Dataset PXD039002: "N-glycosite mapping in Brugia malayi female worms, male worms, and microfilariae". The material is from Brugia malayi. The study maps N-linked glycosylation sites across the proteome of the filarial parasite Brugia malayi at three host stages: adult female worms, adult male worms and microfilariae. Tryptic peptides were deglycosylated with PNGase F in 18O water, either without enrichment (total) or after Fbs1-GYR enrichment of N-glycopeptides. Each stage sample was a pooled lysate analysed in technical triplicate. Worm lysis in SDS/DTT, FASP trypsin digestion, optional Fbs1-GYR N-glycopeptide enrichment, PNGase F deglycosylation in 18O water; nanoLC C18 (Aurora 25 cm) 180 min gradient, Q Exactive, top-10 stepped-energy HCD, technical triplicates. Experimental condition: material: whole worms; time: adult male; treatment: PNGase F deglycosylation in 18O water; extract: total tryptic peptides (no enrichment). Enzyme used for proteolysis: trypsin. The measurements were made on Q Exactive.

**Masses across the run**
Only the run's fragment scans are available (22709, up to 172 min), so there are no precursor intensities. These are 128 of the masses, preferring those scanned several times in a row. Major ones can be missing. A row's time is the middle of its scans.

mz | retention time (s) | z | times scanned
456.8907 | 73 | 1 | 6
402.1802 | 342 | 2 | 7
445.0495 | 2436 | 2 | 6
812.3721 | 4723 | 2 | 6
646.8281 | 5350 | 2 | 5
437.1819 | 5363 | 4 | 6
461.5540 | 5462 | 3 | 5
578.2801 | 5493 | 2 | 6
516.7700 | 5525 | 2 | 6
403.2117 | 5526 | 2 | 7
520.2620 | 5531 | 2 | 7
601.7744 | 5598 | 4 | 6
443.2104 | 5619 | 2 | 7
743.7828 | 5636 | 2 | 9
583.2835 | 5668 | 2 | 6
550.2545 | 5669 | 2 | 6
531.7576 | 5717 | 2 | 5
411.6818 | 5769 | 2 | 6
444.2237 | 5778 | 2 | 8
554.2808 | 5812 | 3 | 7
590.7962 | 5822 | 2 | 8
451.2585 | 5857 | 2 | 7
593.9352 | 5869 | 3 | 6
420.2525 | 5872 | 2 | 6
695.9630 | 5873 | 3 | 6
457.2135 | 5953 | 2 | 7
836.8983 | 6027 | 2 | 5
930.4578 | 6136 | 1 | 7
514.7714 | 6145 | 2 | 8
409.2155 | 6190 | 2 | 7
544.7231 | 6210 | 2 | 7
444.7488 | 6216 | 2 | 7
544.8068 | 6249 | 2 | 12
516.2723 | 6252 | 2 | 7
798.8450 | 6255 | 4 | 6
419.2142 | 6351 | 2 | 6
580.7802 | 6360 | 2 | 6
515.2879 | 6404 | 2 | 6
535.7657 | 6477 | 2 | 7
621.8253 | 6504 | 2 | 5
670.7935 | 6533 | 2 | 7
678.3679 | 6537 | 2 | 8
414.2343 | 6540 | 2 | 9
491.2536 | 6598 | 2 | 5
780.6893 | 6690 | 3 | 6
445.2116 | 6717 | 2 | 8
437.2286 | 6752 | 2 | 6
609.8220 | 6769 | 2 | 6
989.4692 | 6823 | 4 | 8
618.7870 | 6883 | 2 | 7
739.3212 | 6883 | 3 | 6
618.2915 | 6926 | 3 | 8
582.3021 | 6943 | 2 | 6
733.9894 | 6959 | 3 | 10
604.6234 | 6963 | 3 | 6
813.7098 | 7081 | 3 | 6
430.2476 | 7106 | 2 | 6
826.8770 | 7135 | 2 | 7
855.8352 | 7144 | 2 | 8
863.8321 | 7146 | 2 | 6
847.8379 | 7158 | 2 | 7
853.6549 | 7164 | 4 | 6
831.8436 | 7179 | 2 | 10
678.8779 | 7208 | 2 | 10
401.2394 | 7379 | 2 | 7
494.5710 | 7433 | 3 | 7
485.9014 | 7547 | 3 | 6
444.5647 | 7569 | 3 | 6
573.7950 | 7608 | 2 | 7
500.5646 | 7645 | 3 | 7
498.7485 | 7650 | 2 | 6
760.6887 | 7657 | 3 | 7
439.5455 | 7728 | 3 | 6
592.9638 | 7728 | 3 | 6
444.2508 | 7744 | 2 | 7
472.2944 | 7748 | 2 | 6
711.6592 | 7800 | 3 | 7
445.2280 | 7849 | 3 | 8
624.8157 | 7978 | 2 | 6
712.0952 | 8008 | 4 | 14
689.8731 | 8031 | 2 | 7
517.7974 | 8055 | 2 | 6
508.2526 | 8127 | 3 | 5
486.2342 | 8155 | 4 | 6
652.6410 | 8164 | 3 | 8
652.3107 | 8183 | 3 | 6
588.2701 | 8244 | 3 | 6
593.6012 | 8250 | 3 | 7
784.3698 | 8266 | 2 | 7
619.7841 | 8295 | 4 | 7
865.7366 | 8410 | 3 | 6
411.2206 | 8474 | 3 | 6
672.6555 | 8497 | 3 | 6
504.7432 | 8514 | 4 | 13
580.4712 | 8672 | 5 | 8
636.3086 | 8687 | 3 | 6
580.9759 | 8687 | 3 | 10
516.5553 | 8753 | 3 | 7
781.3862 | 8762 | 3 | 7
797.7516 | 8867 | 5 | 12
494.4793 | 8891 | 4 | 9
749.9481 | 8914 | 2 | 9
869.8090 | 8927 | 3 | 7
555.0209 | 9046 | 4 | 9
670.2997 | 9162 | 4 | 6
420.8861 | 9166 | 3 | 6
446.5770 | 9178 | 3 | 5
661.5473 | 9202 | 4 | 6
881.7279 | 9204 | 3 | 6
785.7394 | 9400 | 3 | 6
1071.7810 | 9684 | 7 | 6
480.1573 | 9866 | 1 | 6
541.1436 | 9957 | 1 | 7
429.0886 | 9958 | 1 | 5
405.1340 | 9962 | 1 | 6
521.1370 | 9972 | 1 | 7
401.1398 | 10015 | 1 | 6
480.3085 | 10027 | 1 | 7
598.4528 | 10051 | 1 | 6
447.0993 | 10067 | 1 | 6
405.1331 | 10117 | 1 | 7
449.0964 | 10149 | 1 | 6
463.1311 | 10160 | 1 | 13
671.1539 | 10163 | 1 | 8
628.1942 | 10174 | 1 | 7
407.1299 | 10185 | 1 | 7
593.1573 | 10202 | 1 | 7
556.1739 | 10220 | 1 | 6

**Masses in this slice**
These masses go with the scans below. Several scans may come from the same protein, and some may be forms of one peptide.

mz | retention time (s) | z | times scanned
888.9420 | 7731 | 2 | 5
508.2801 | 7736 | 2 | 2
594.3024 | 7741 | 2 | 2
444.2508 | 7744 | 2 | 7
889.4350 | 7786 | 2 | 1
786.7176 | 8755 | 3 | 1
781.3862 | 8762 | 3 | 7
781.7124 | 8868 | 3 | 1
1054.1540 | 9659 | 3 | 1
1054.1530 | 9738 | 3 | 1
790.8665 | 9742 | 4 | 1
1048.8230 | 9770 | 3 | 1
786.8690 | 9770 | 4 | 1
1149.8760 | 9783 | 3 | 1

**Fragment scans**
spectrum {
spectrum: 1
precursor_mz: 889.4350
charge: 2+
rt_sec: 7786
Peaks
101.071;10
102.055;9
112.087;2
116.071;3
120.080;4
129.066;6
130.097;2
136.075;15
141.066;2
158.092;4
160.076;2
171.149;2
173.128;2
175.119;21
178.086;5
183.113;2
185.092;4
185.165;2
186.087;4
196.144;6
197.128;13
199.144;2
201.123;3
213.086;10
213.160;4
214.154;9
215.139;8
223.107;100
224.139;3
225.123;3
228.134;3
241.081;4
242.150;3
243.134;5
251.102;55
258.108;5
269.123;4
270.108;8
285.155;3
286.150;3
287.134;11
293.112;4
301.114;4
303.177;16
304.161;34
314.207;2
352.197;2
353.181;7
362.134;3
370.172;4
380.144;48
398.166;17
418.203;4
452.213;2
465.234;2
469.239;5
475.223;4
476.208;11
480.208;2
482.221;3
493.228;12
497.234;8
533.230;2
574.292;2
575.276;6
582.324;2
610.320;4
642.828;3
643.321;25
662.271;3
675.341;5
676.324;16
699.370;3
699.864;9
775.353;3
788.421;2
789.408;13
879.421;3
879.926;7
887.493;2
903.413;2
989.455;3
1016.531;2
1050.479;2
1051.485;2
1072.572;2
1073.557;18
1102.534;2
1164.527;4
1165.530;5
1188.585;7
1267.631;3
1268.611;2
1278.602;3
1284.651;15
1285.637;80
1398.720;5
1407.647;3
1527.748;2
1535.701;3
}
Best candidate: SYELPDGQVITVGN[Deamidated]ER (confident, 99%)
Protein: Actin 1, putative (Bm9237, A0A1P6C3D2)
Matched peaks:
223.107,a2
1285.637,y12
251.102,b2
380.144,b3
304.161,y2
643.321,y12^2+
175.119,y1
1073.557,y10
398.166,internal PDGQ
676.324,y6
136.075,imm(Y)
1284.651,b12-H2O
197.128,internal IT-H2O
789.408,y7
493.228,b4
287.134,y2-NH3
476.208,y4
213.086,internal PD
101.071,imm(Q)
102.055,imm(E)
699.864,y13^2+
497.234,internal PDGQV
215.139,internal IT
270.108,internal PDG
1188.585,y11
575.276,y5
243.134,internal EL
1398.720,y13
158.092,y1-NH3
186.087,internal GQ
301.114,internal DGQ
185.092,internal PD-CO
293.112,internal YE
610.320,internal PDGQVI
475.223,b4-H2O
213.160,internal VI
286.150,y2-H2O
1267.631,y12-H2O
285.155,internal GQV
225.123,internal EL-H2O
989.455,b9
228.134,internal QV
201.123,internal TV
362.134,b3-H2O
1268.611,y12-NH3
112.087,imm(R-NH3)
465.234,a4
1016.531,y9
173.128,internal TV-CO
1102.534,b10
185.165,internal VI-CO
314.207,internal VIT
1527.748,y14
183.113,internal TV-H2O

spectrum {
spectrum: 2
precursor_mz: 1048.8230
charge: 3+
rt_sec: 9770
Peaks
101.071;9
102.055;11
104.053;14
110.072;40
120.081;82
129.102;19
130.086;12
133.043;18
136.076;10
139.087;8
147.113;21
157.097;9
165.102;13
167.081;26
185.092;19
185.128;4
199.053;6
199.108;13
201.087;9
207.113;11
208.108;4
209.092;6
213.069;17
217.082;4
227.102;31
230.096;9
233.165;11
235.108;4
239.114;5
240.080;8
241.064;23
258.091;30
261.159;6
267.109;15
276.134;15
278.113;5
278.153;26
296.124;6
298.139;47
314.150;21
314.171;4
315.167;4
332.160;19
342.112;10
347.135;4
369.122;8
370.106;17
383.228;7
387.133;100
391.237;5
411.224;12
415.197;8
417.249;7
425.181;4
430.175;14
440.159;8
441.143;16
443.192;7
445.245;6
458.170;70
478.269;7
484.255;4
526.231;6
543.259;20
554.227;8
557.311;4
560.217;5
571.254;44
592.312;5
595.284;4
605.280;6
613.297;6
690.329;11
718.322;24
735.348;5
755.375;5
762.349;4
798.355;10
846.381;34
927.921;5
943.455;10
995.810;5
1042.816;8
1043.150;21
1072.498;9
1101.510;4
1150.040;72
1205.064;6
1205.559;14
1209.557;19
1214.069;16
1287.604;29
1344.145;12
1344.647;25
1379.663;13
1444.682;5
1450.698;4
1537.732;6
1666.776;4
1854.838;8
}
Best candidate: C[Carbamidomethyl]PEALFQPSFLGMESAGIHESTYNSIMK (confident, 99%)
Protein: Actin 1, putative (Bm9237, A0A1P6C3D2)
Matched peaks:
387.133,b3
120.081,imm(F)
1150.040,y21^2+
458.170,b4
298.139,internal PEA
571.254,b5
110.072,imm(H)
846.381,b7
227.102,internal PE
258.091,b2
1287.604,y23^2+
278.153,y2
167.081,internal PS-H2O
1344.647,y24^2+ isotope
718.322,b6
314.150,internal PSF-H2O
1043.150,parent-NH3^3+
147.113,y1
543.259,a5
1209.557,y10
332.160,internal PSF
129.102,y1-H2O
185.092,internal PS
133.043,a1
1214.069,y22^2+
276.134,internal FQ
267.109,internal HE
430.175,a4
1205.559,y22-NH3^2+
104.053,imm(M)
1379.663,y12
199.108,internal PE-CO
130.086,y1-NH3
411.224,internal PEAL
1344.145,y24^2+
690.329,y12^2+
207.113,internal SF-CO
233.165,internal LF-CO
102.055,imm(E)
943.455,y8
136.076,imm(Y)
1072.498,y9
230.096,a2
101.071,imm(Q)
201.087,internal EA
157.097,internal PS-CO
440.159,b4-H2O
1042.816,parent-H2O^3+
369.122,b3-H2O
1854.838,y17
240.080,b2-H2O
478.269,y4
605.280,y10^2+
1537.732,y14
261.159,internal LF
1205.064,y22-H2O^2+
209.092,internal PE-H2O
445.245,internal PSFL
592.312,y5
927.921,y17^2+
278.113,internal YN
755.375,y6
239.114,internal HE-CO
391.237,y3
315.167,internal NSI
185.128,internal AL
217.082,internal ES
1666.776,y15
1101.510,b20^2+
314.171,internal EAL
1450.698,y13
235.108,internal SF

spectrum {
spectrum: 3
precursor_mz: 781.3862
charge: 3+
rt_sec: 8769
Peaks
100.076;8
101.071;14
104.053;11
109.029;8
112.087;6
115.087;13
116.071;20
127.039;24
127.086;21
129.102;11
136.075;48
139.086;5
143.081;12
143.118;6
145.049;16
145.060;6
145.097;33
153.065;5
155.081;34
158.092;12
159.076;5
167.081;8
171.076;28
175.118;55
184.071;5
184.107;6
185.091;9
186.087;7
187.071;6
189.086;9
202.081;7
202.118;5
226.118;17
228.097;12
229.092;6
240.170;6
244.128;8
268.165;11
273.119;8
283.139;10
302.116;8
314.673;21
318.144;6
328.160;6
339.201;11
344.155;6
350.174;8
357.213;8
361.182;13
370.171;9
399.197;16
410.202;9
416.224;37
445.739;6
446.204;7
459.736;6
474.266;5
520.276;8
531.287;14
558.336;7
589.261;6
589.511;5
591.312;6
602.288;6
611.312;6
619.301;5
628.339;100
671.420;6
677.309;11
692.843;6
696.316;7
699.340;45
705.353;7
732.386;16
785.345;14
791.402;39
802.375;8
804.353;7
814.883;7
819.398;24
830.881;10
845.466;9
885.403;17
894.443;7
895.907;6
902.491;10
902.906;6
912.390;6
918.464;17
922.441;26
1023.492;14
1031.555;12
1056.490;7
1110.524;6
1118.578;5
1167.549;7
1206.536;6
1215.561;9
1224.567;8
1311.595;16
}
Best candidate: KDLYANNVLSGGSTMYPGIADR (confident, 99%)
Protein: a variant or close relative of Actin 1, putative (Bm9237, A0A1P6C3D2)
Matched peaks:
628.339,y6
175.118,y1
136.075,imm(Y)
791.402,y7
155.081,internal PG
171.076,internal ST-H2O
922.441,y8
819.398,b7
127.086,internal PG-CO
314.673,y6^2+
918.464,b8
226.118,b2-H2O
399.197,internal ANNV
1311.595,y13
531.287,y5
1023.492,y9
361.182,y3
1031.555,b9
158.092,y1-NH3
104.053,imm(M)
339.201,b3-H2O
268.165,internal PGI
410.202,b7^2+
189.086,internal ST
802.375,b7-NH3
520.276,b4
1224.567,y12
244.128,b2
357.213,b3
273.119,y2-NH3
202.081,internal SGG
186.087,internal AN
1167.549,y11
705.353,b6
1110.524,y10
344.155,y3-NH3
187.071,internal AD
611.312,y6-NH3
145.060,internal SG
318.144,internal YPG
459.736,b8^2+
328.160,internal NNV
591.312,b5
229.092,internal NN
112.087,imm(R-NH3)
159.076,internal AD-CO
184.071,internal SGG-H2O
474.266,y4
1118.578,b10

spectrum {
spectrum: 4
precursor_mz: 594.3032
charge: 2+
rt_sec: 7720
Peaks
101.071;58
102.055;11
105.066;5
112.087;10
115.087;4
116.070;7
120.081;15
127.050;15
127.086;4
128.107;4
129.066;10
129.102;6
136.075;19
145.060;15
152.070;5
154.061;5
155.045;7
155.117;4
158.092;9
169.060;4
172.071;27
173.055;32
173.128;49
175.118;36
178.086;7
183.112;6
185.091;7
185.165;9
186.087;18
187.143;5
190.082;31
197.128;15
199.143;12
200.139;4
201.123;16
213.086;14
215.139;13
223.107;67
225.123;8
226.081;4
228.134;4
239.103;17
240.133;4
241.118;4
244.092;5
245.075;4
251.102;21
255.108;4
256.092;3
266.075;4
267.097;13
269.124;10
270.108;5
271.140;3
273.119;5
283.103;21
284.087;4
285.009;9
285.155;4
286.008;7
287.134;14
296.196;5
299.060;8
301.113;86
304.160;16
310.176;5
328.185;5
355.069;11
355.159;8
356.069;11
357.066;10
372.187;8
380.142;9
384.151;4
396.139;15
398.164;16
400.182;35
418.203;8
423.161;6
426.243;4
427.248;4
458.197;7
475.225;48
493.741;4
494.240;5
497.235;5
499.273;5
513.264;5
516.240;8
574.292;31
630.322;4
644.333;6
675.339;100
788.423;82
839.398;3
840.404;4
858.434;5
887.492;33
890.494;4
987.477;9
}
Best candidate: DGQVITVGNER (confident, 99%)
Protein: Actin 1, putative (Bm9237, A0A1P6C3D2)
Matched peaks:
675.339,y6
301.113,b3
788.423,y7
101.071,imm(Q)
173.128,internal TV-CO
475.225,y4
175.118,y1
400.182,b4
887.492,y8
173.055,b2
574.292,y5
172.071,internal GN
283.103,b3-H2O
186.087,internal GQ
201.123,internal TV
304.160,y2
145.060,a2
197.128,internal IT-H2O
287.134,y2-NH3
215.139,internal IT
102.055,imm(E)
112.087,imm(R-NH3)
158.092,y1-NH3
372.187,a4
418.203,y3
458.197,y4-NH3
155.045,b2-H2O
183.112,internal TV-H2O
244.092,internal NE
273.119,a3
513.264,b5
187.143,internal IT-CO
499.273,y9-H2O^2+
284.087,b3-NH3
200.139,internal QV-CO
285.155,internal GQV
226.081,internal NE-H2O
228.134,internal QV
271.140,internal VGN

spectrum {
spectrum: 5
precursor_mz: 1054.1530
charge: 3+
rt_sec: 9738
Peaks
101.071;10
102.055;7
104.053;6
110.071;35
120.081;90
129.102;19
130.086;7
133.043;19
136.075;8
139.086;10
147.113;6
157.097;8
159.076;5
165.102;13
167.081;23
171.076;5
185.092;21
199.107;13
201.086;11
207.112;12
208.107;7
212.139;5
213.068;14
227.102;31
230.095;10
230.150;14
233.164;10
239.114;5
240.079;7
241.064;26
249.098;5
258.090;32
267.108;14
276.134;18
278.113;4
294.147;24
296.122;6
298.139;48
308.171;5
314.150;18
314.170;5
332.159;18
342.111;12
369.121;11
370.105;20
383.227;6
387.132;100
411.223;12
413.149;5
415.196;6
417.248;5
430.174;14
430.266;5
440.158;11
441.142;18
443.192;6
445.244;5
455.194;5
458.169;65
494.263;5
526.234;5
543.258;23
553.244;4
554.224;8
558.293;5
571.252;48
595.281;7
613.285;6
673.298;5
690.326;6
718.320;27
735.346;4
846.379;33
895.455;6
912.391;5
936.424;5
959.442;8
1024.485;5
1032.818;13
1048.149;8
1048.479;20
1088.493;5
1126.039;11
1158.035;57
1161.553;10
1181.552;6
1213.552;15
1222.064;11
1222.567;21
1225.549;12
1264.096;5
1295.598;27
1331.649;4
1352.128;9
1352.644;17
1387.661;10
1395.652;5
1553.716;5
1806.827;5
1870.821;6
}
Relative to scan 2, this peptide measures about 15.99 Da heavier. Recurring here: that scan's b2, b3, b4, b5, b6, b7 and y1. Moved by the same mass: that scan's y2 to 294.147, y4 to 494.263, y8 to 959.442, y9 to 1088.493, y10 to 1225.549.
Best candidate: C[Carbamidomethyl]PEALFQPSFLGMESAGIHESTYNSIM[Oxidation]K (confident, 99%)
Protein: Actin 1, putative (Bm9237, A0A1P6C3D2)
Matched peaks:
387.132,b3
120.081,imm(F)
458.169,b4
1158.035,y21^2+
298.139,internal PEA
571.252,b5
110.071,imm(H)
846.379,b7
258.090,b2
227.102,internal PE
718.320,b6
1295.598,y23^2+
294.147,y2
167.081,internal PS-H2O
543.258,a5
185.092,internal PS
1222.567,y22^2+ isotope
1048.479,parent-NH3^3+
129.102,y1-H2O
133.043,a1
314.150,internal PSF-H2O
276.134,y2-H2O
332.159,internal PSF
1213.552,y22-NH3^2+
230.150,y2-CH4SO
430.174,a4
267.108,internal HE
1032.818,parent-CH4SO^3+
199.107,internal PE-CO
411.223,internal PEAL
1225.549,y10
440.158,b4-H2O
201.086,internal EA
1126.039,y21-CH4SO^2+
1222.064,y22^2+
369.121,b3-H2O
1161.553,y10-CH4SO
230.095,a2
101.071,imm(Q)
1387.661,y25^2+
1352.128,y24^2+
157.097,internal PS-CO
136.075,imm(Y)
1048.149,parent-H2O^3+
959.442,y8
240.079,b2-H2O
102.055,imm(E)
130.086,y1-NH3
104.053,imm(M)
147.113,y1
1870.821,y17
690.326,a6
895.455,y8-CH4SO
1024.485,y9-CH4SO
494.263,y4
1395.652,y12
1806.827,y17-CH4SO
430.266,y4-CH4SO
1088.493,y9
239.114,internal HE-CO
558.293,internal PEALF
249.098,internal HE-H2O
1553.716,y14
159.076,internal SA
308.171,internal GIH
445.244,internal PSFL
314.170,internal EAL
1331.649,y12-CH4SO
278.113,internal YN
553.244,b5-H2O

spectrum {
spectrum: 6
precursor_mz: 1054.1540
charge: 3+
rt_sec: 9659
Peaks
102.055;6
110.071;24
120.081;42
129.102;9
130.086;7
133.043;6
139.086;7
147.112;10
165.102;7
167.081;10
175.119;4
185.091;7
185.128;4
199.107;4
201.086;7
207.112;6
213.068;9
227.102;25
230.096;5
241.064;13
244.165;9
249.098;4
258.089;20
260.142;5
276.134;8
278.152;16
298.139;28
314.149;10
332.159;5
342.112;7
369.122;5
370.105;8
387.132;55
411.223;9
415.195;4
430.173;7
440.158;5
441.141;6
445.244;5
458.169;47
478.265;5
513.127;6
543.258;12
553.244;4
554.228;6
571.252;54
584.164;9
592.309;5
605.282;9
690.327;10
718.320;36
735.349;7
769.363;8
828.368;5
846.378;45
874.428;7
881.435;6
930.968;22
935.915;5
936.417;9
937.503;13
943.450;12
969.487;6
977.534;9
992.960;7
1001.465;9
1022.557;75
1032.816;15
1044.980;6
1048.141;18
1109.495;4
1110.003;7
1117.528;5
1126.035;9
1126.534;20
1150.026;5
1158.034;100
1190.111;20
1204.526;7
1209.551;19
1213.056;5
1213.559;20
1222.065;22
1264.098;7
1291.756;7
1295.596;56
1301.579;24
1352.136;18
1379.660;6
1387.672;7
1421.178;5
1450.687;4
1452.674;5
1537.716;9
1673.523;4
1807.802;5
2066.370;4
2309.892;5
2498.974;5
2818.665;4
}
The same precursor as scan 5. A modification may sit on another residue here, which would move the fragments between the two sites. Shared peaks include scan 5's b5, b6, b7, y1, y21^2+, y22^2+, y23^2+ and y24^2+.
Best candidate: C[Carbamidomethyl]PEALFQPSFLGM[Oxidation]ESAGIHESTYNSIMK (confident, 99%)
Protein: Actin 1, putative (Bm9237, A0A1P6C3D2)
Matched peaks:
1158.034,y21^2+
1295.596,y23^2+
387.132,b3
571.252,b5
458.169,b4
846.378,b7
120.081,imm(F)
718.320,b6
298.139,internal PEA
227.102,internal PE
110.071,imm(H)
1222.065,y22^2+
258.089,b2
1213.559,y22-NH3^2+
1126.534,y21-CH4SO^2+ isotope
1209.551,y10
1352.136,y24^2+
1048.141,parent-H2O^3+
278.152,y2
1032.816,parent-CH4SO^3+
543.258,a5
167.081,internal PS-H2O
690.327,y12^2+
147.112,y1
314.149,internal PSF-H2O
605.282,y10^2+
936.417,y17^2+ isotope
1537.716,y14
1126.035,y21-CH4SO^2+
411.223,internal PEAL
129.102,y1-H2O
276.134,internal FQ
769.363,y14^2+
430.173,a4
201.086,internal EA
185.091,internal PS
1110.003,b20^2+ isotope
130.086,y1-NH3
1379.660,y12
102.055,imm(E)
133.043,a1
1044.980,b19^2+
478.265,y4
1213.056,y22-H2O^2+
935.915,y17^2+
369.122,b3-H2O
592.309,y5
828.368,b7-H2O
332.159,internal PSF
445.244,internal PSFL
440.158,b4-H2O
260.142,y2-H2O
230.096,a2
1450.687,y13
199.107,internal PE-CO
1109.495,b20^2+
553.244,b5-H2O
185.128,internal AL

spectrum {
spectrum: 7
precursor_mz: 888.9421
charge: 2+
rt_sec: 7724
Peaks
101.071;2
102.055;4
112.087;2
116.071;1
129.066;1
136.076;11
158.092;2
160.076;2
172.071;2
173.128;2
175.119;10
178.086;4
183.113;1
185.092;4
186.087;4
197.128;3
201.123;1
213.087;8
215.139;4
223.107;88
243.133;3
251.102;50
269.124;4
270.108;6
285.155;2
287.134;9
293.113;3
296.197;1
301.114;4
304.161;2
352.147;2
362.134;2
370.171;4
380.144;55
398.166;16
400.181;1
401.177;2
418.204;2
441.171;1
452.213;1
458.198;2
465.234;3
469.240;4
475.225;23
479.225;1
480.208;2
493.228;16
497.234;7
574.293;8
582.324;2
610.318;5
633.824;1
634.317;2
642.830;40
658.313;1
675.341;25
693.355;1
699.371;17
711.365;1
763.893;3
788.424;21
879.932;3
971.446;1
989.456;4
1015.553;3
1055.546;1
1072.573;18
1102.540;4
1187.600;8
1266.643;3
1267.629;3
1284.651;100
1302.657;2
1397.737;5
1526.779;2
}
Compared with scan 1, this peptide measures about 0.99 Da lighter. The peaks in common include that scan's b2, b3, b4, b9, b10, y1 and y2. Moved by the same mass: that scan's y4 to 475.225, y5 to 574.293, y6 to 675.341, y7 to 788.424, y9 to 1015.553.
Best candidate: SYELPDGQVITVGNER (confident, 99%)
Protein: Actin 1, putative (Bm9237, A0A1P6C3D2)
Matched peaks:
1284.651,y12
223.107,a2
380.144,b3
251.102,b2
642.830,y12^2+
675.341,y6
475.225,y4
788.424,y7
1072.573,y10
699.371,y13^2+
398.166,internal PDGQ
493.228,b4
136.076,imm(Y)
175.119,y1
287.134,y2-NH3
213.087,internal PD
574.293,y5
1187.600,y11
497.234,internal PDGQV
270.108,internal PDG
1397.737,y13
610.318,internal PDGQVI
215.139,internal IT
102.055,imm(E)
186.087,internal GQ
989.456,b9
301.114,internal DGQ
185.092,internal PD-CO
1102.540,b10
763.893,y14^2+
197.128,internal IT-H2O
1267.629,y12-NH3
293.113,internal YE
1015.553,y9
465.234,a4
879.932,parent-H2O^2+
243.133,internal EL
1266.643,y12-H2O
285.155,internal GQV
1302.657,b12
304.161,y2
418.204,y3
1526.779,y14
458.198,y4-NH3
158.092,y1-NH3
101.071,imm(Q)
634.317,y12-NH3^2+
362.134,b3-H2O
172.071,internal GN
401.177,y3-NH3
112.087,imm(R-NH3)
173.128,internal TV-CO
352.147,a3
400.181,internal DGQV
183.113,internal TV-H2O
633.824,y12-H2O^2+
201.123,internal TV
1055.546,y10-NH3
971.446,b9-H2O
658.313,y6-NH3

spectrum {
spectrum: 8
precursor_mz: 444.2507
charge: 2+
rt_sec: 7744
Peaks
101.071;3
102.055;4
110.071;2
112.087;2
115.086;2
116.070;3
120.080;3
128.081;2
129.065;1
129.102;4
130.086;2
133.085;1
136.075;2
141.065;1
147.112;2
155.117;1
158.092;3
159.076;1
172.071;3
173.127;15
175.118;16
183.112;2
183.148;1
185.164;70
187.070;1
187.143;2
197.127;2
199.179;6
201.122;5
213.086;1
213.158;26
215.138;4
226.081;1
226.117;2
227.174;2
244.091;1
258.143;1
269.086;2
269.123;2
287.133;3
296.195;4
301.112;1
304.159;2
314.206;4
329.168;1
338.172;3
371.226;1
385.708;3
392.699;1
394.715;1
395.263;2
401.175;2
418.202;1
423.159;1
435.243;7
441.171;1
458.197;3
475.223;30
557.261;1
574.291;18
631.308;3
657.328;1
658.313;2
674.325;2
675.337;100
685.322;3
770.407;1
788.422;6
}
Against scan 4, this peptide measures about 300.10 Da lighter. Recurring here: that scan's y1, y2, y3, y4, y5, y6 and y7. Moved by the same mass: that scan's b5 to 213.158 (b2 here).
Best candidate: VITVGNER (confident, 99%)
Protein: Actin 1, putative (Bm9237, A0A1P6C3D2)
Matched peaks:
675.337,y6
185.164,a2
475.223,y4
213.158,b2
574.291,y5
175.118,y1
173.127,internal TV-CO
435.243,parent-H2O^2+
788.422,y7
201.122,internal TV
296.195,b3-H2O
102.055,imm(E)
314.206,b3
215.138,internal IT
158.092,y1-NH3
385.708,y7-H2O^2+
287.133,y2-NH3
172.071,internal GN
338.172,y6^2+
458.197,y4-NH3
112.087,imm(R-NH3)
401.175,y3-NH3
187.143,internal IT-CO
304.159,y2
183.112,internal TV-H2O
658.313,y6-NH3
197.127,internal IT-H2O
395.263,b4-H2O
301.112,internal GNE
394.715,y7^2+
657.328,y6-H2O
770.407,y7-H2O
418.202,y3
226.081,internal NE-H2O
244.091,internal NE
557.261,y5-NH3
371.226,internal ITVG
258.143,internal TVG
329.168,y6-H2O^2+

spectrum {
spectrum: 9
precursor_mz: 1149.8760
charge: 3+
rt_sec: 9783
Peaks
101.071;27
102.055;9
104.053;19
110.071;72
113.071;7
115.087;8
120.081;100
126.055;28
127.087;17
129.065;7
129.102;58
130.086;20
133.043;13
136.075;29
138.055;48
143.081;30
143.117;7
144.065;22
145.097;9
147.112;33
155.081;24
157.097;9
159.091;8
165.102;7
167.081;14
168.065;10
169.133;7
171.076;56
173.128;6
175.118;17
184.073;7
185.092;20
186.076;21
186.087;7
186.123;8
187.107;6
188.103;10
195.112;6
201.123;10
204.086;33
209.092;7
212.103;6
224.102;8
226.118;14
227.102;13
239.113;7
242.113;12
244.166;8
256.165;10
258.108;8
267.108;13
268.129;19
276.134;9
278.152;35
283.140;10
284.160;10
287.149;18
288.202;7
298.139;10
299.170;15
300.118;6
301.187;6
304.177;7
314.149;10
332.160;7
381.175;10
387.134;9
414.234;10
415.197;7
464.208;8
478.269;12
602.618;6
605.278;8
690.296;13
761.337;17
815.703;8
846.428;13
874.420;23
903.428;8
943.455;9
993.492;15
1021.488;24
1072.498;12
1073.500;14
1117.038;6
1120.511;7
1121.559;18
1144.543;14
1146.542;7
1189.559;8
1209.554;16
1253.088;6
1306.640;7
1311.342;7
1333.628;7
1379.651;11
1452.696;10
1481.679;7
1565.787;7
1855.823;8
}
Against scan 2, the neutral mass is about 303.16 Da heavier. Shared peaks include that scan's y1, y2, y4, y8, y9, y10, y10^2+ and y12. Shifted by that mass, divided by the ion's charge: that scan's b3 to 690.296 (b5 here), b4 to 761.337 (b6 here), b5 to 874.420 (b7 here), b6 to 1021.488 (b8 here), b20^2+ to 1253.088 (b22^2+ here).
Best candidate: FRC[Carbamidomethyl]PEALFQPSFLGMESAGIHESTYNSIMK (probable, 90%)
Protein: Actin 1, putative (Bm9237, A0A1P6C3D2)
Matched peaks:
120.081,imm(F)
110.071,imm(H)
129.102,y1-H2O
278.152,y2
147.112,y1
136.075,imm(Y)
101.071,imm(Q)
1021.488,b8
874.420,b7
130.086,y1-NH3
104.053,imm(M)
287.149,b2-NH3
761.337,b6
1209.554,y10
993.492,a8
1073.500,y9 isotope
133.043,imm(C(cam))
846.428,a7
690.296,b5
1072.498,y9
478.269,y4
1379.651,y12
314.149,internal PSF-H2O
298.139,internal PEA
381.175,b6^2+
387.134,internal C[Carbamidomethyl]PE
943.455,y8
102.055,imm(E)
605.278,y10^2+
464.208,b3
304.177,b2
332.160,internal PSF
1333.628,b11
1253.088,b22^2+

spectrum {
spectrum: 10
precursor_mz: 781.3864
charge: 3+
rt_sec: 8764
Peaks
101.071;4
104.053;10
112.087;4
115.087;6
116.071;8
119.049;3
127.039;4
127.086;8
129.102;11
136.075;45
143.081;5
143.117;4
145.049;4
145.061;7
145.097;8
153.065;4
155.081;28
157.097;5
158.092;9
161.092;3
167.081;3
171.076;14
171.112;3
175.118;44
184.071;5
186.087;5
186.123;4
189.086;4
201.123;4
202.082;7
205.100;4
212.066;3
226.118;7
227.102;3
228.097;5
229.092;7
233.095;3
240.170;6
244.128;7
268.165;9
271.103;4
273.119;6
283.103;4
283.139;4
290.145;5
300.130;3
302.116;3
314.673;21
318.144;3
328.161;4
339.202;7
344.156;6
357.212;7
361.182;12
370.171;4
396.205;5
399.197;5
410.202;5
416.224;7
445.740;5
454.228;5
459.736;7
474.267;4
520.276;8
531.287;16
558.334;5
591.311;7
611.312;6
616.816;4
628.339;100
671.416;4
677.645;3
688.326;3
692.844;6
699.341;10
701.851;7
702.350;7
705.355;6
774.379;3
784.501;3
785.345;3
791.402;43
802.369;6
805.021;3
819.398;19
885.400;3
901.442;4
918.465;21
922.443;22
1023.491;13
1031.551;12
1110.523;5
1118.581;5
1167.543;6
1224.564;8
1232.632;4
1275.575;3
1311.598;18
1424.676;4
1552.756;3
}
The same precursor as scan 3 and at about the same time. Recurring here: scan 3's y6^2+, y7, y8, y9, y10, y11, y12 and y13.
Best candidate: KDLYANNVLSGGSTMYPGIADR (confident, 99%)
Protein: a variant or close relative of Actin 1, putative (Bm9237, A0A1P6C3D2)
Matched peaks:
628.339,y6
136.075,imm(Y)
175.118,y1
791.402,y7
155.081,internal PG
922.443,y8
314.673,y6^2+
918.465,b8
819.398,b7
1311.598,y13
531.287,y5
171.076,internal ST-H2O
1023.491,y9
361.182,y3
1031.551,b9
104.053,imm(M)
268.165,internal PGI
158.092,y1-NH3
1224.564,y12
127.086,internal PG-CO
520.276,b4
226.118,b2-H2O
339.202,b3-H2O
229.092,internal NN
702.350,b14-H2O^2+ isotope
244.128,b2
701.851,b14-H2O^2+
202.082,internal SGG
591.311,b5
145.061,internal SG
459.736,b8^2+
357.212,b3
802.369,b7-NH3
705.355,b6
273.119,y2-NH3
344.156,y3-NH3
611.312,y6-NH3
1167.543,y11
410.202,b7^2+
396.205,y7^2+
399.197,internal ANNV
454.228,internal PGIAD
1118.581,b10
1110.523,y10
184.071,internal SGG-H2O
186.087,internal AN
290.145,y2
1424.676,y14
201.123,internal LS
474.267,y4
143.117,internal GI-CO
205.100,internal TM-CO
328.161,internal NNV
1232.632,b12
112.087,imm(R-NH3)
189.086,internal ST
901.442,b8-NH3
616.816,b12^2+
233.095,internal TM
300.130,internal ANN
318.144,internal YPG
688.326,b6-NH3
774.379,y7-NH3
227.102,b2-NH3
171.112,internal GI
161.092,internal ST-CO

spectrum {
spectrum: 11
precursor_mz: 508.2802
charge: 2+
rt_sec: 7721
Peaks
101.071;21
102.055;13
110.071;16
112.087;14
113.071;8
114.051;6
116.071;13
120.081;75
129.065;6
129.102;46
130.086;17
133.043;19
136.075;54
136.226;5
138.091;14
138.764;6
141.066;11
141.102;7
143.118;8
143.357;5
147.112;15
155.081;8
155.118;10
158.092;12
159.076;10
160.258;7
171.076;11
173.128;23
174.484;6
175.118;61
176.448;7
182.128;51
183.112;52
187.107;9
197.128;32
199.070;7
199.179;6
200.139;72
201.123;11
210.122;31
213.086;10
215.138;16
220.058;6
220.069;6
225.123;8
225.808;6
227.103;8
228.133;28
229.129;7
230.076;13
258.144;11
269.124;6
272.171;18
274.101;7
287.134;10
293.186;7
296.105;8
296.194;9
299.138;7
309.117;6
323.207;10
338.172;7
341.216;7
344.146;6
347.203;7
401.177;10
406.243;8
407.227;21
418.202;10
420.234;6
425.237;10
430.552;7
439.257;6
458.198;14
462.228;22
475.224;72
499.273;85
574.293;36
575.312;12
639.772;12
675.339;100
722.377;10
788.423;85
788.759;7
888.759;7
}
Against scan 8, this peptide measures about 128.06 Da heavier. The peaks in common include that scan's y1, y3, y4, y5, y6, y6^2+ and y7. Moved by the same mass: scan 8's b2 to 341.216 (b3 here).
Best candidate: QVITVGNER (confident, 99%)
Protein: Actin 1, putative (Bm9237, A0A1P6C3D2)
Matched peaks:
675.339,y6
788.423,y7
499.273,parent-H2O^2+
200.139,a2
475.224,y4
175.118,y1
183.112,internal TV-H2O
574.293,y5
197.128,internal IT-H2O
210.122,b2-H2O
228.133,b2
173.128,internal TV-CO
101.071,a1
215.138,internal IT
458.198,y4-NH3
112.087,imm(R-NH3)
102.055,imm(E)
158.092,y1-NH3
201.123,internal TV
258.144,internal TVG
401.177,y3-NH3
287.134,y2-NH3
425.237,b4-NH3
323.207,b3-H2O
418.202,y3
341.216,b3
338.172,y6^2+

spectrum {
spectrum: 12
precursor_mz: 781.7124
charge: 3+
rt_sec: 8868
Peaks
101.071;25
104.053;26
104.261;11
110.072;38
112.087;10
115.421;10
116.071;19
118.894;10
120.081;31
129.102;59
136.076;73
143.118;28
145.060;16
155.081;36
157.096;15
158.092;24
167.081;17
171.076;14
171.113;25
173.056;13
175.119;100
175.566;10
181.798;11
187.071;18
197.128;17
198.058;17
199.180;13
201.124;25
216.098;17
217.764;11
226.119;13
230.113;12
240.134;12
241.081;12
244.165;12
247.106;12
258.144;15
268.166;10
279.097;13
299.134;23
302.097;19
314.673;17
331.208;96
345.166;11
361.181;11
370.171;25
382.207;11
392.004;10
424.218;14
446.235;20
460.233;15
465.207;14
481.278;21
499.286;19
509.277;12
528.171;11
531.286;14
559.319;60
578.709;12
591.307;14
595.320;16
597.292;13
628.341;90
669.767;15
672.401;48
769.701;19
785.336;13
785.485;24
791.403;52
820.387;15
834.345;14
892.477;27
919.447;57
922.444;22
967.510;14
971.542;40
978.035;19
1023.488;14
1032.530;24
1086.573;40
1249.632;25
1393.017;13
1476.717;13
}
Against scan 10, the neutral mass is about 0.98 Da heavier. The peaks in common include that scan's y1, y3, y5, y6, y6^2+, y7, y8 and y9. Shifted by that mass, divided by the ion's charge: that scan's b7 to 820.387, b8 to 919.447, b8^2+ to 460.233, b9 to 1032.530.
Best candidate: KDLYANN[Deamidated]VLSGGSTMYPGIADR (possible, 55%); or KDLYAN[Deamidated]NVLSGGSTMYPGIADR (possible, 45%)
Protein: a variant or close relative of Actin 1, putative (Bm9237, A0A1P6C3D2)
Matched peaks, assuming the first:
175.119,y1
628.341,y6
136.076,imm(Y)
919.447,b8
791.403,y7
104.053,imm(M)
158.092,y1-NH3
1032.530,b9
922.444,y8
314.673,y6^2+
820.387,b7
460.233,b8^2+
258.144,internal LSG
531.286,y5
1023.488,y9
591.307,b5
226.119,b2-H2O
240.134,internal LSG-H2O
361.181,y3
112.087,imm(R-NH3)
268.166,internal PGI

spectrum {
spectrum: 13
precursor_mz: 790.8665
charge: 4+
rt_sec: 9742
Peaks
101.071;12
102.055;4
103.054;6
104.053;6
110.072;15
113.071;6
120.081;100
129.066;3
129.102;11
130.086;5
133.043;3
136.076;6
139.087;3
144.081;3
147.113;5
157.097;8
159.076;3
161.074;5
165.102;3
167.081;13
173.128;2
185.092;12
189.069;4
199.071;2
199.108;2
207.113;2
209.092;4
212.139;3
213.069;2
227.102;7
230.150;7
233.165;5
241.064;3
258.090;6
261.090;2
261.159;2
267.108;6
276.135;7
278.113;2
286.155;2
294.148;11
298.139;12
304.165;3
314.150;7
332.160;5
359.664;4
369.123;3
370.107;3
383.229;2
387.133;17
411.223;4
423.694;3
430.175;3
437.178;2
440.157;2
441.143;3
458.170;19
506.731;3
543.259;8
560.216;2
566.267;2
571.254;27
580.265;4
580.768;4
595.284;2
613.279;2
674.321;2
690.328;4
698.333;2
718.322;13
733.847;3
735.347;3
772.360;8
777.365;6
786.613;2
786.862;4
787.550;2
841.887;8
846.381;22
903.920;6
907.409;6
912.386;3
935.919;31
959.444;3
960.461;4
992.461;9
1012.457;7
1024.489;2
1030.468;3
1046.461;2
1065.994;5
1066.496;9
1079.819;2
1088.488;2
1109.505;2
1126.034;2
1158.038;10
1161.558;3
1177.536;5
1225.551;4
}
The same neutral mass as scan 5, at another charge and at about the same time. Shared peaks include scan 5's b6, b7, y1, y2, y8, y9, y10 and y21^2+.
Best candidate: C[Carbamidomethyl]PEALFQPSFLGMESAGIHESTYNSIM[Oxidation]K (confident, 99%)
Protein: Actin 1, putative (Bm9237, A0A1P6C3D2)
Matched peaks:
120.081,imm(F)
935.919,y17^2+
571.254,b5
846.381,b7
458.170,b4
387.133,b3
110.072,imm(H)
167.081,internal PS-H2O
718.322,b6
298.139,internal PEA
185.092,internal PS
101.071,imm(Q)
129.102,y1-H2O
294.148,y2
1158.038,y21^2+
992.461,y18^2+
1066.496,y19^2+ isotope
543.259,a5
772.360,y21^3+
157.097,internal PS-CO
841.887,y15^2+
230.150,y2-CH4SO
314.150,internal PSF-H2O
227.102,internal PE
276.135,internal FQ
1012.457,b9-H2O
903.920,y17-CH4SO^2+
104.053,imm(M)
267.108,internal HE
136.076,imm(Y)
907.409,y16^2+
258.090,b2
777.365,y14^2+
1177.536,b10
1065.994,y19^2+
233.165,internal LF-CO
130.086,y1-NH3
332.160,internal PSF
147.113,y1
161.074,internal GM-CO
411.223,internal PEAL
102.055,imm(E)
1225.551,y10
960.461,y18-CH4SO^2+
786.862,parent-NH3^4+ isotope
690.328,a6
189.069,internal GM
209.092,internal PE-H2O
133.043,a1
1030.468,b9
959.444,y8
159.076,internal SA
1161.558,y10-CH4SO
129.066,internal AG
369.123,b3-H2O
430.175,a4
733.847,y13^2+
261.159,internal LF
199.108,internal PE-CO
440.157,b4-H2O
278.113,internal YN
613.279,y10^2+
1088.488,y9
1109.505,y20^2+
786.613,parent-NH3^4+
1024.489,y9-CH4SO
1126.034,y21-CH4SO^2+
698.333,y12^2+
261.090,internal ME

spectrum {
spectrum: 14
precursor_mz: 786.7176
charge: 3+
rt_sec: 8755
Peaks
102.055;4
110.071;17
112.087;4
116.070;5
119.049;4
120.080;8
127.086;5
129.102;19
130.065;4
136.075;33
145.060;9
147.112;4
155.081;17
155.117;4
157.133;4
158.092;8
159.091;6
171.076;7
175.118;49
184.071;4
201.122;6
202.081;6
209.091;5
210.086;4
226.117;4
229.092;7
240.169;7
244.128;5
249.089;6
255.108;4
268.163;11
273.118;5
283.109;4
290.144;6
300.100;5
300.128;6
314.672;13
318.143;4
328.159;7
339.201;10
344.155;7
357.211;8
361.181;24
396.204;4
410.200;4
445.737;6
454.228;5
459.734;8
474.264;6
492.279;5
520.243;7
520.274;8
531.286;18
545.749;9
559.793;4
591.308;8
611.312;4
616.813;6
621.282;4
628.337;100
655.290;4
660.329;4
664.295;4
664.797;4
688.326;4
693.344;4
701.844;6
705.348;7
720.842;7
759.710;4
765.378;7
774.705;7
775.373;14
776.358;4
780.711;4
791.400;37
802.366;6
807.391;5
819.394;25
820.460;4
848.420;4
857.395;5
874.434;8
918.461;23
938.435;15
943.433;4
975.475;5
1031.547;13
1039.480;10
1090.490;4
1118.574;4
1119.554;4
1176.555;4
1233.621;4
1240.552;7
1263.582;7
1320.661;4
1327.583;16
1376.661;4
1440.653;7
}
Compared with scan 10, the neutral mass is about 15.99 Da heavier. Recurring here: scan 10's y2, y3, y4, y5, y6, y6^2+, y7 and y7^2+. Moved by the same mass: that scan's y8 to 938.435, y9 to 1039.480, y12 to 1240.552, y13 to 1327.583.
Best candidate: KDLYANNVLSGGSTM[Oxidation]YPGIADR (confident, 99%)
Protein: a variant or close relative of Actin 1, putative (Bm9237, A0A1P6C3D2)
Matched peaks:
628.337,y6
175.118,y1
791.400,y7
136.075,imm(Y)
819.394,b7
361.181,y3
918.461,b8
531.286,y5
155.081,internal PG
1327.583,y13
938.435,y8
314.672,y6^2+
1031.547,b9
268.163,internal PGI
1039.480,y9
339.201,b3-H2O
145.060,internal SG
158.092,y1-NH3
357.211,b3
874.434,y8-CH4SO
459.734,b8^2+
520.274,b4
591.308,b5
520.243,y9^2+
765.378,parent-CH4SO^3+
1240.552,y12
720.842,y14^2+
705.348,b6
344.155,y3-NH3
229.092,internal NN
1263.582,y13-CH4SO
328.159,internal NNV
201.122,internal LS
701.844,b14-H2O^2+
290.144,y2
202.081,internal SGG
616.813,b12^2+
300.128,internal ANN
802.366,b7-NH3
249.089,internal TM[Oxidation]
474.264,y4
857.395,b16-NH3^2+
454.228,internal PGIAD
492.279,a4
127.086,internal PG-CO
273.118,y2-NH3
244.128,b2
559.793,b10^2+
396.204,y7^2+
611.312,y6-NH3
226.117,b2-H2O
688.326,b6-NH3
780.711,parent-H2O^3+
660.329,b13^2+
1176.555,y12-CH4SO
664.797,y13^2+ isotope
655.290,y13-H2O^2+
664.295,y13^2+
318.143,internal YPG
1118.574,b10
184.071,internal SGG-H2O
112.087,imm(R-NH3)
410.200,b7^2+

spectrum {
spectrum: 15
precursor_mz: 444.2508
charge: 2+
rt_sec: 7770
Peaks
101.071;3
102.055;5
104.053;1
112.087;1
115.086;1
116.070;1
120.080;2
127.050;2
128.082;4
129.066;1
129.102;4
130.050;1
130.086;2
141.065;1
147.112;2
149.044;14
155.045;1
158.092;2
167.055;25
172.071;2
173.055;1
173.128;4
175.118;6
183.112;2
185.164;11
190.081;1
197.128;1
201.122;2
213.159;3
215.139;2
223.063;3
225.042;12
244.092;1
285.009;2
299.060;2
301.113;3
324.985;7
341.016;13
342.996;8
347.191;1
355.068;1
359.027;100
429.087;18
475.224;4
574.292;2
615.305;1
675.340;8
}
Same precursor as scan 8 and at about the same time. The peaks in common include scan 8's b2, y1, y4, y5 and y6.
Best candidate: VITVGNER (likely, 70%)
Protein: Actin 1, putative (Bm9237, A0A1P6C3D2), if the peptide is right
Matched peaks:
185.164,a2
675.340,y6
175.118,y1
102.055,imm(E)
475.224,y4
213.159,b2
574.292,y5
158.092,y1-NH3
112.087,imm(R-NH3)

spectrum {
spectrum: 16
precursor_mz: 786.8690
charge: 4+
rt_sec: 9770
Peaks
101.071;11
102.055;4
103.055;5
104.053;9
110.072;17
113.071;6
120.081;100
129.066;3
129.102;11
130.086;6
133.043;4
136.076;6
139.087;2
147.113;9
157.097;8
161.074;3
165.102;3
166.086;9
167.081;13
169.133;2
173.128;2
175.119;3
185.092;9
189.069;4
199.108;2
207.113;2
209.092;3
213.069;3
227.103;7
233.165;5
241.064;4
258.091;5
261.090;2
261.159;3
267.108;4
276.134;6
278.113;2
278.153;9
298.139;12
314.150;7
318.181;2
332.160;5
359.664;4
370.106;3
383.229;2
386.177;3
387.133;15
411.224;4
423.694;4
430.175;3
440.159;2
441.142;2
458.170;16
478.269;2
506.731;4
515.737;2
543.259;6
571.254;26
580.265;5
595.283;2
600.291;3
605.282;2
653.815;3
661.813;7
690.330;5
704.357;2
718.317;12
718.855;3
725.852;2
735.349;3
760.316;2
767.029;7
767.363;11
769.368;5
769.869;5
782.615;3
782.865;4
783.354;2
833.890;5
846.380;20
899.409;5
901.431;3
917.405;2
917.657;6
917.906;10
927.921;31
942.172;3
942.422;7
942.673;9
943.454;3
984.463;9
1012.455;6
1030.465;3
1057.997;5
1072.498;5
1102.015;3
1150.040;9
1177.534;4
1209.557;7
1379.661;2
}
The same neutral mass as scan 2, in a different charge state and at about the same time. Recurring here: that scan's y8, y9, y10, y10^2+, y12, y12^2+, y17^2+ and y21^2+.
Best candidate: C[Carbamidomethyl]PEALFQPSFLGMESAGIHESTYNSIMK (confident, 99%)
Protein: Actin 1, putative (Bm9237, A0A1P6C3D2)
Matched peaks:
120.081,imm(F)
927.921,y17^2+
571.254,b5
846.380,b7
110.072,imm(H)
458.170,b4
387.133,b3
167.081,internal PS-H2O
298.139,internal PEA
718.317,b6
101.071,imm(Q)
129.102,y1-H2O
767.363,y21^3+ isotope
278.153,y2
147.113,y1
1150.040,y21^2+
185.092,internal PS
104.053,imm(M)
984.463,y18^2+
157.097,internal PS-CO
1209.557,y10
314.150,internal PSF-H2O
767.029,y21^3+
227.103,internal PE
276.134,internal FQ
543.259,a5
136.076,imm(Y)
1012.455,b9-H2O
130.086,y1-NH3
833.890,y15^2+
258.091,b2
1057.997,y19^2+
899.409,y16^2+
233.165,internal LF-CO
690.330,y12^2+
332.160,internal PSF
769.869,y14^2+ isotope
1072.498,y9
769.368,y14^2+
267.108,internal HE
411.224,internal PEAL
1177.534,b10
133.043,a1
782.865,parent-NH3^4+ isotope
102.055,imm(E)
189.069,internal GM
943.454,y8
782.615,parent-NH3^4+
161.074,internal GM-CO
129.066,internal AG
430.175,a4
209.092,internal PE-H2O
261.159,internal LF
1030.465,b9
605.282,y10^2+
725.852,y13^2+
199.108,internal PE-CO
278.113,internal YN
440.159,b4-H2O
318.181,internal FLG
1379.661,y12
261.090,internal ME
478.269,y4

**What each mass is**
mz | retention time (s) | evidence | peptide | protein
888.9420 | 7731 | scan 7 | SYELPDGQVITVGNER | Actin 1, putative (A0A1P6C3D2)
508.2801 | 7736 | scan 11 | QVITVGNER | Actin 1, putative (A0A1P6C3D2)
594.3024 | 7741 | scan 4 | DGQVITVGNER | Actin 1, putative (A0A1P6C3D2)
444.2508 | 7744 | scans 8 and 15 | VITVGNER | Actin 1, putative (A0A1P6C3D2)
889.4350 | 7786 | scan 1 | SYELPDGQVITVGN[Deamidated]ER | Actin 1, putative (A0A1P6C3D2)
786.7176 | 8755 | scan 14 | KDLYANNVLSGGSTM[Oxidation]YPGIADR | a variant or close relative of Actin 1, putative (A0A1P6C3D2)
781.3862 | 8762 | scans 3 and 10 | KDLYANNVLSGGSTMYPGIADR | a variant or close relative of Actin 1, putative (A0A1P6C3D2)
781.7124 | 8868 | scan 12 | KDLYANN[Deamidated]VLSGGSTMYPGIADR (site uncertain) | a variant or close relative of Actin 1, putative (A0A1P6C3D2)
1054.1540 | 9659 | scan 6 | C[Carbamidomethyl]PEALFQPSFLGM[Oxidation]ESAGIHESTYNSIMK | Actin 1, putative (A0A1P6C3D2)
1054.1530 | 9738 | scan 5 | C[Carbamidomethyl]PEALFQPSFLGMESAGIHESTYNSIM[Oxidation]K | Actin 1, putative (A0A1P6C3D2)
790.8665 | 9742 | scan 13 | C[Carbamidomethyl]PEALFQPSFLGMESAGIHESTYNSIM[Oxidation]K | Actin 1, putative (A0A1P6C3D2)
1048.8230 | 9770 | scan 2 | C[Carbamidomethyl]PEALFQPSFLGMESAGIHESTYNSIMK | Actin 1, putative (A0A1P6C3D2)
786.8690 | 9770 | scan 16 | C[Carbamidomethyl]PEALFQPSFLGMESAGIHESTYNSIMK | Actin 1, putative (A0A1P6C3D2)
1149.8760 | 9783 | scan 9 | FRC[Carbamidomethyl]PEALFQPSFLGMESAGIHESTYNSIMK | Actin 1, putative (A0A1P6C3D2)

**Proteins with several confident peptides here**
- Scans 1, 2, 3, 4, 5, 6, 7, 8, 9, 10, 11, 12, 13, 14 and 16: 7 peptides of Actin 1, putative (Bm9237, A0A1P6C3D2) or of its close relatives. Scan 15 may belong here too.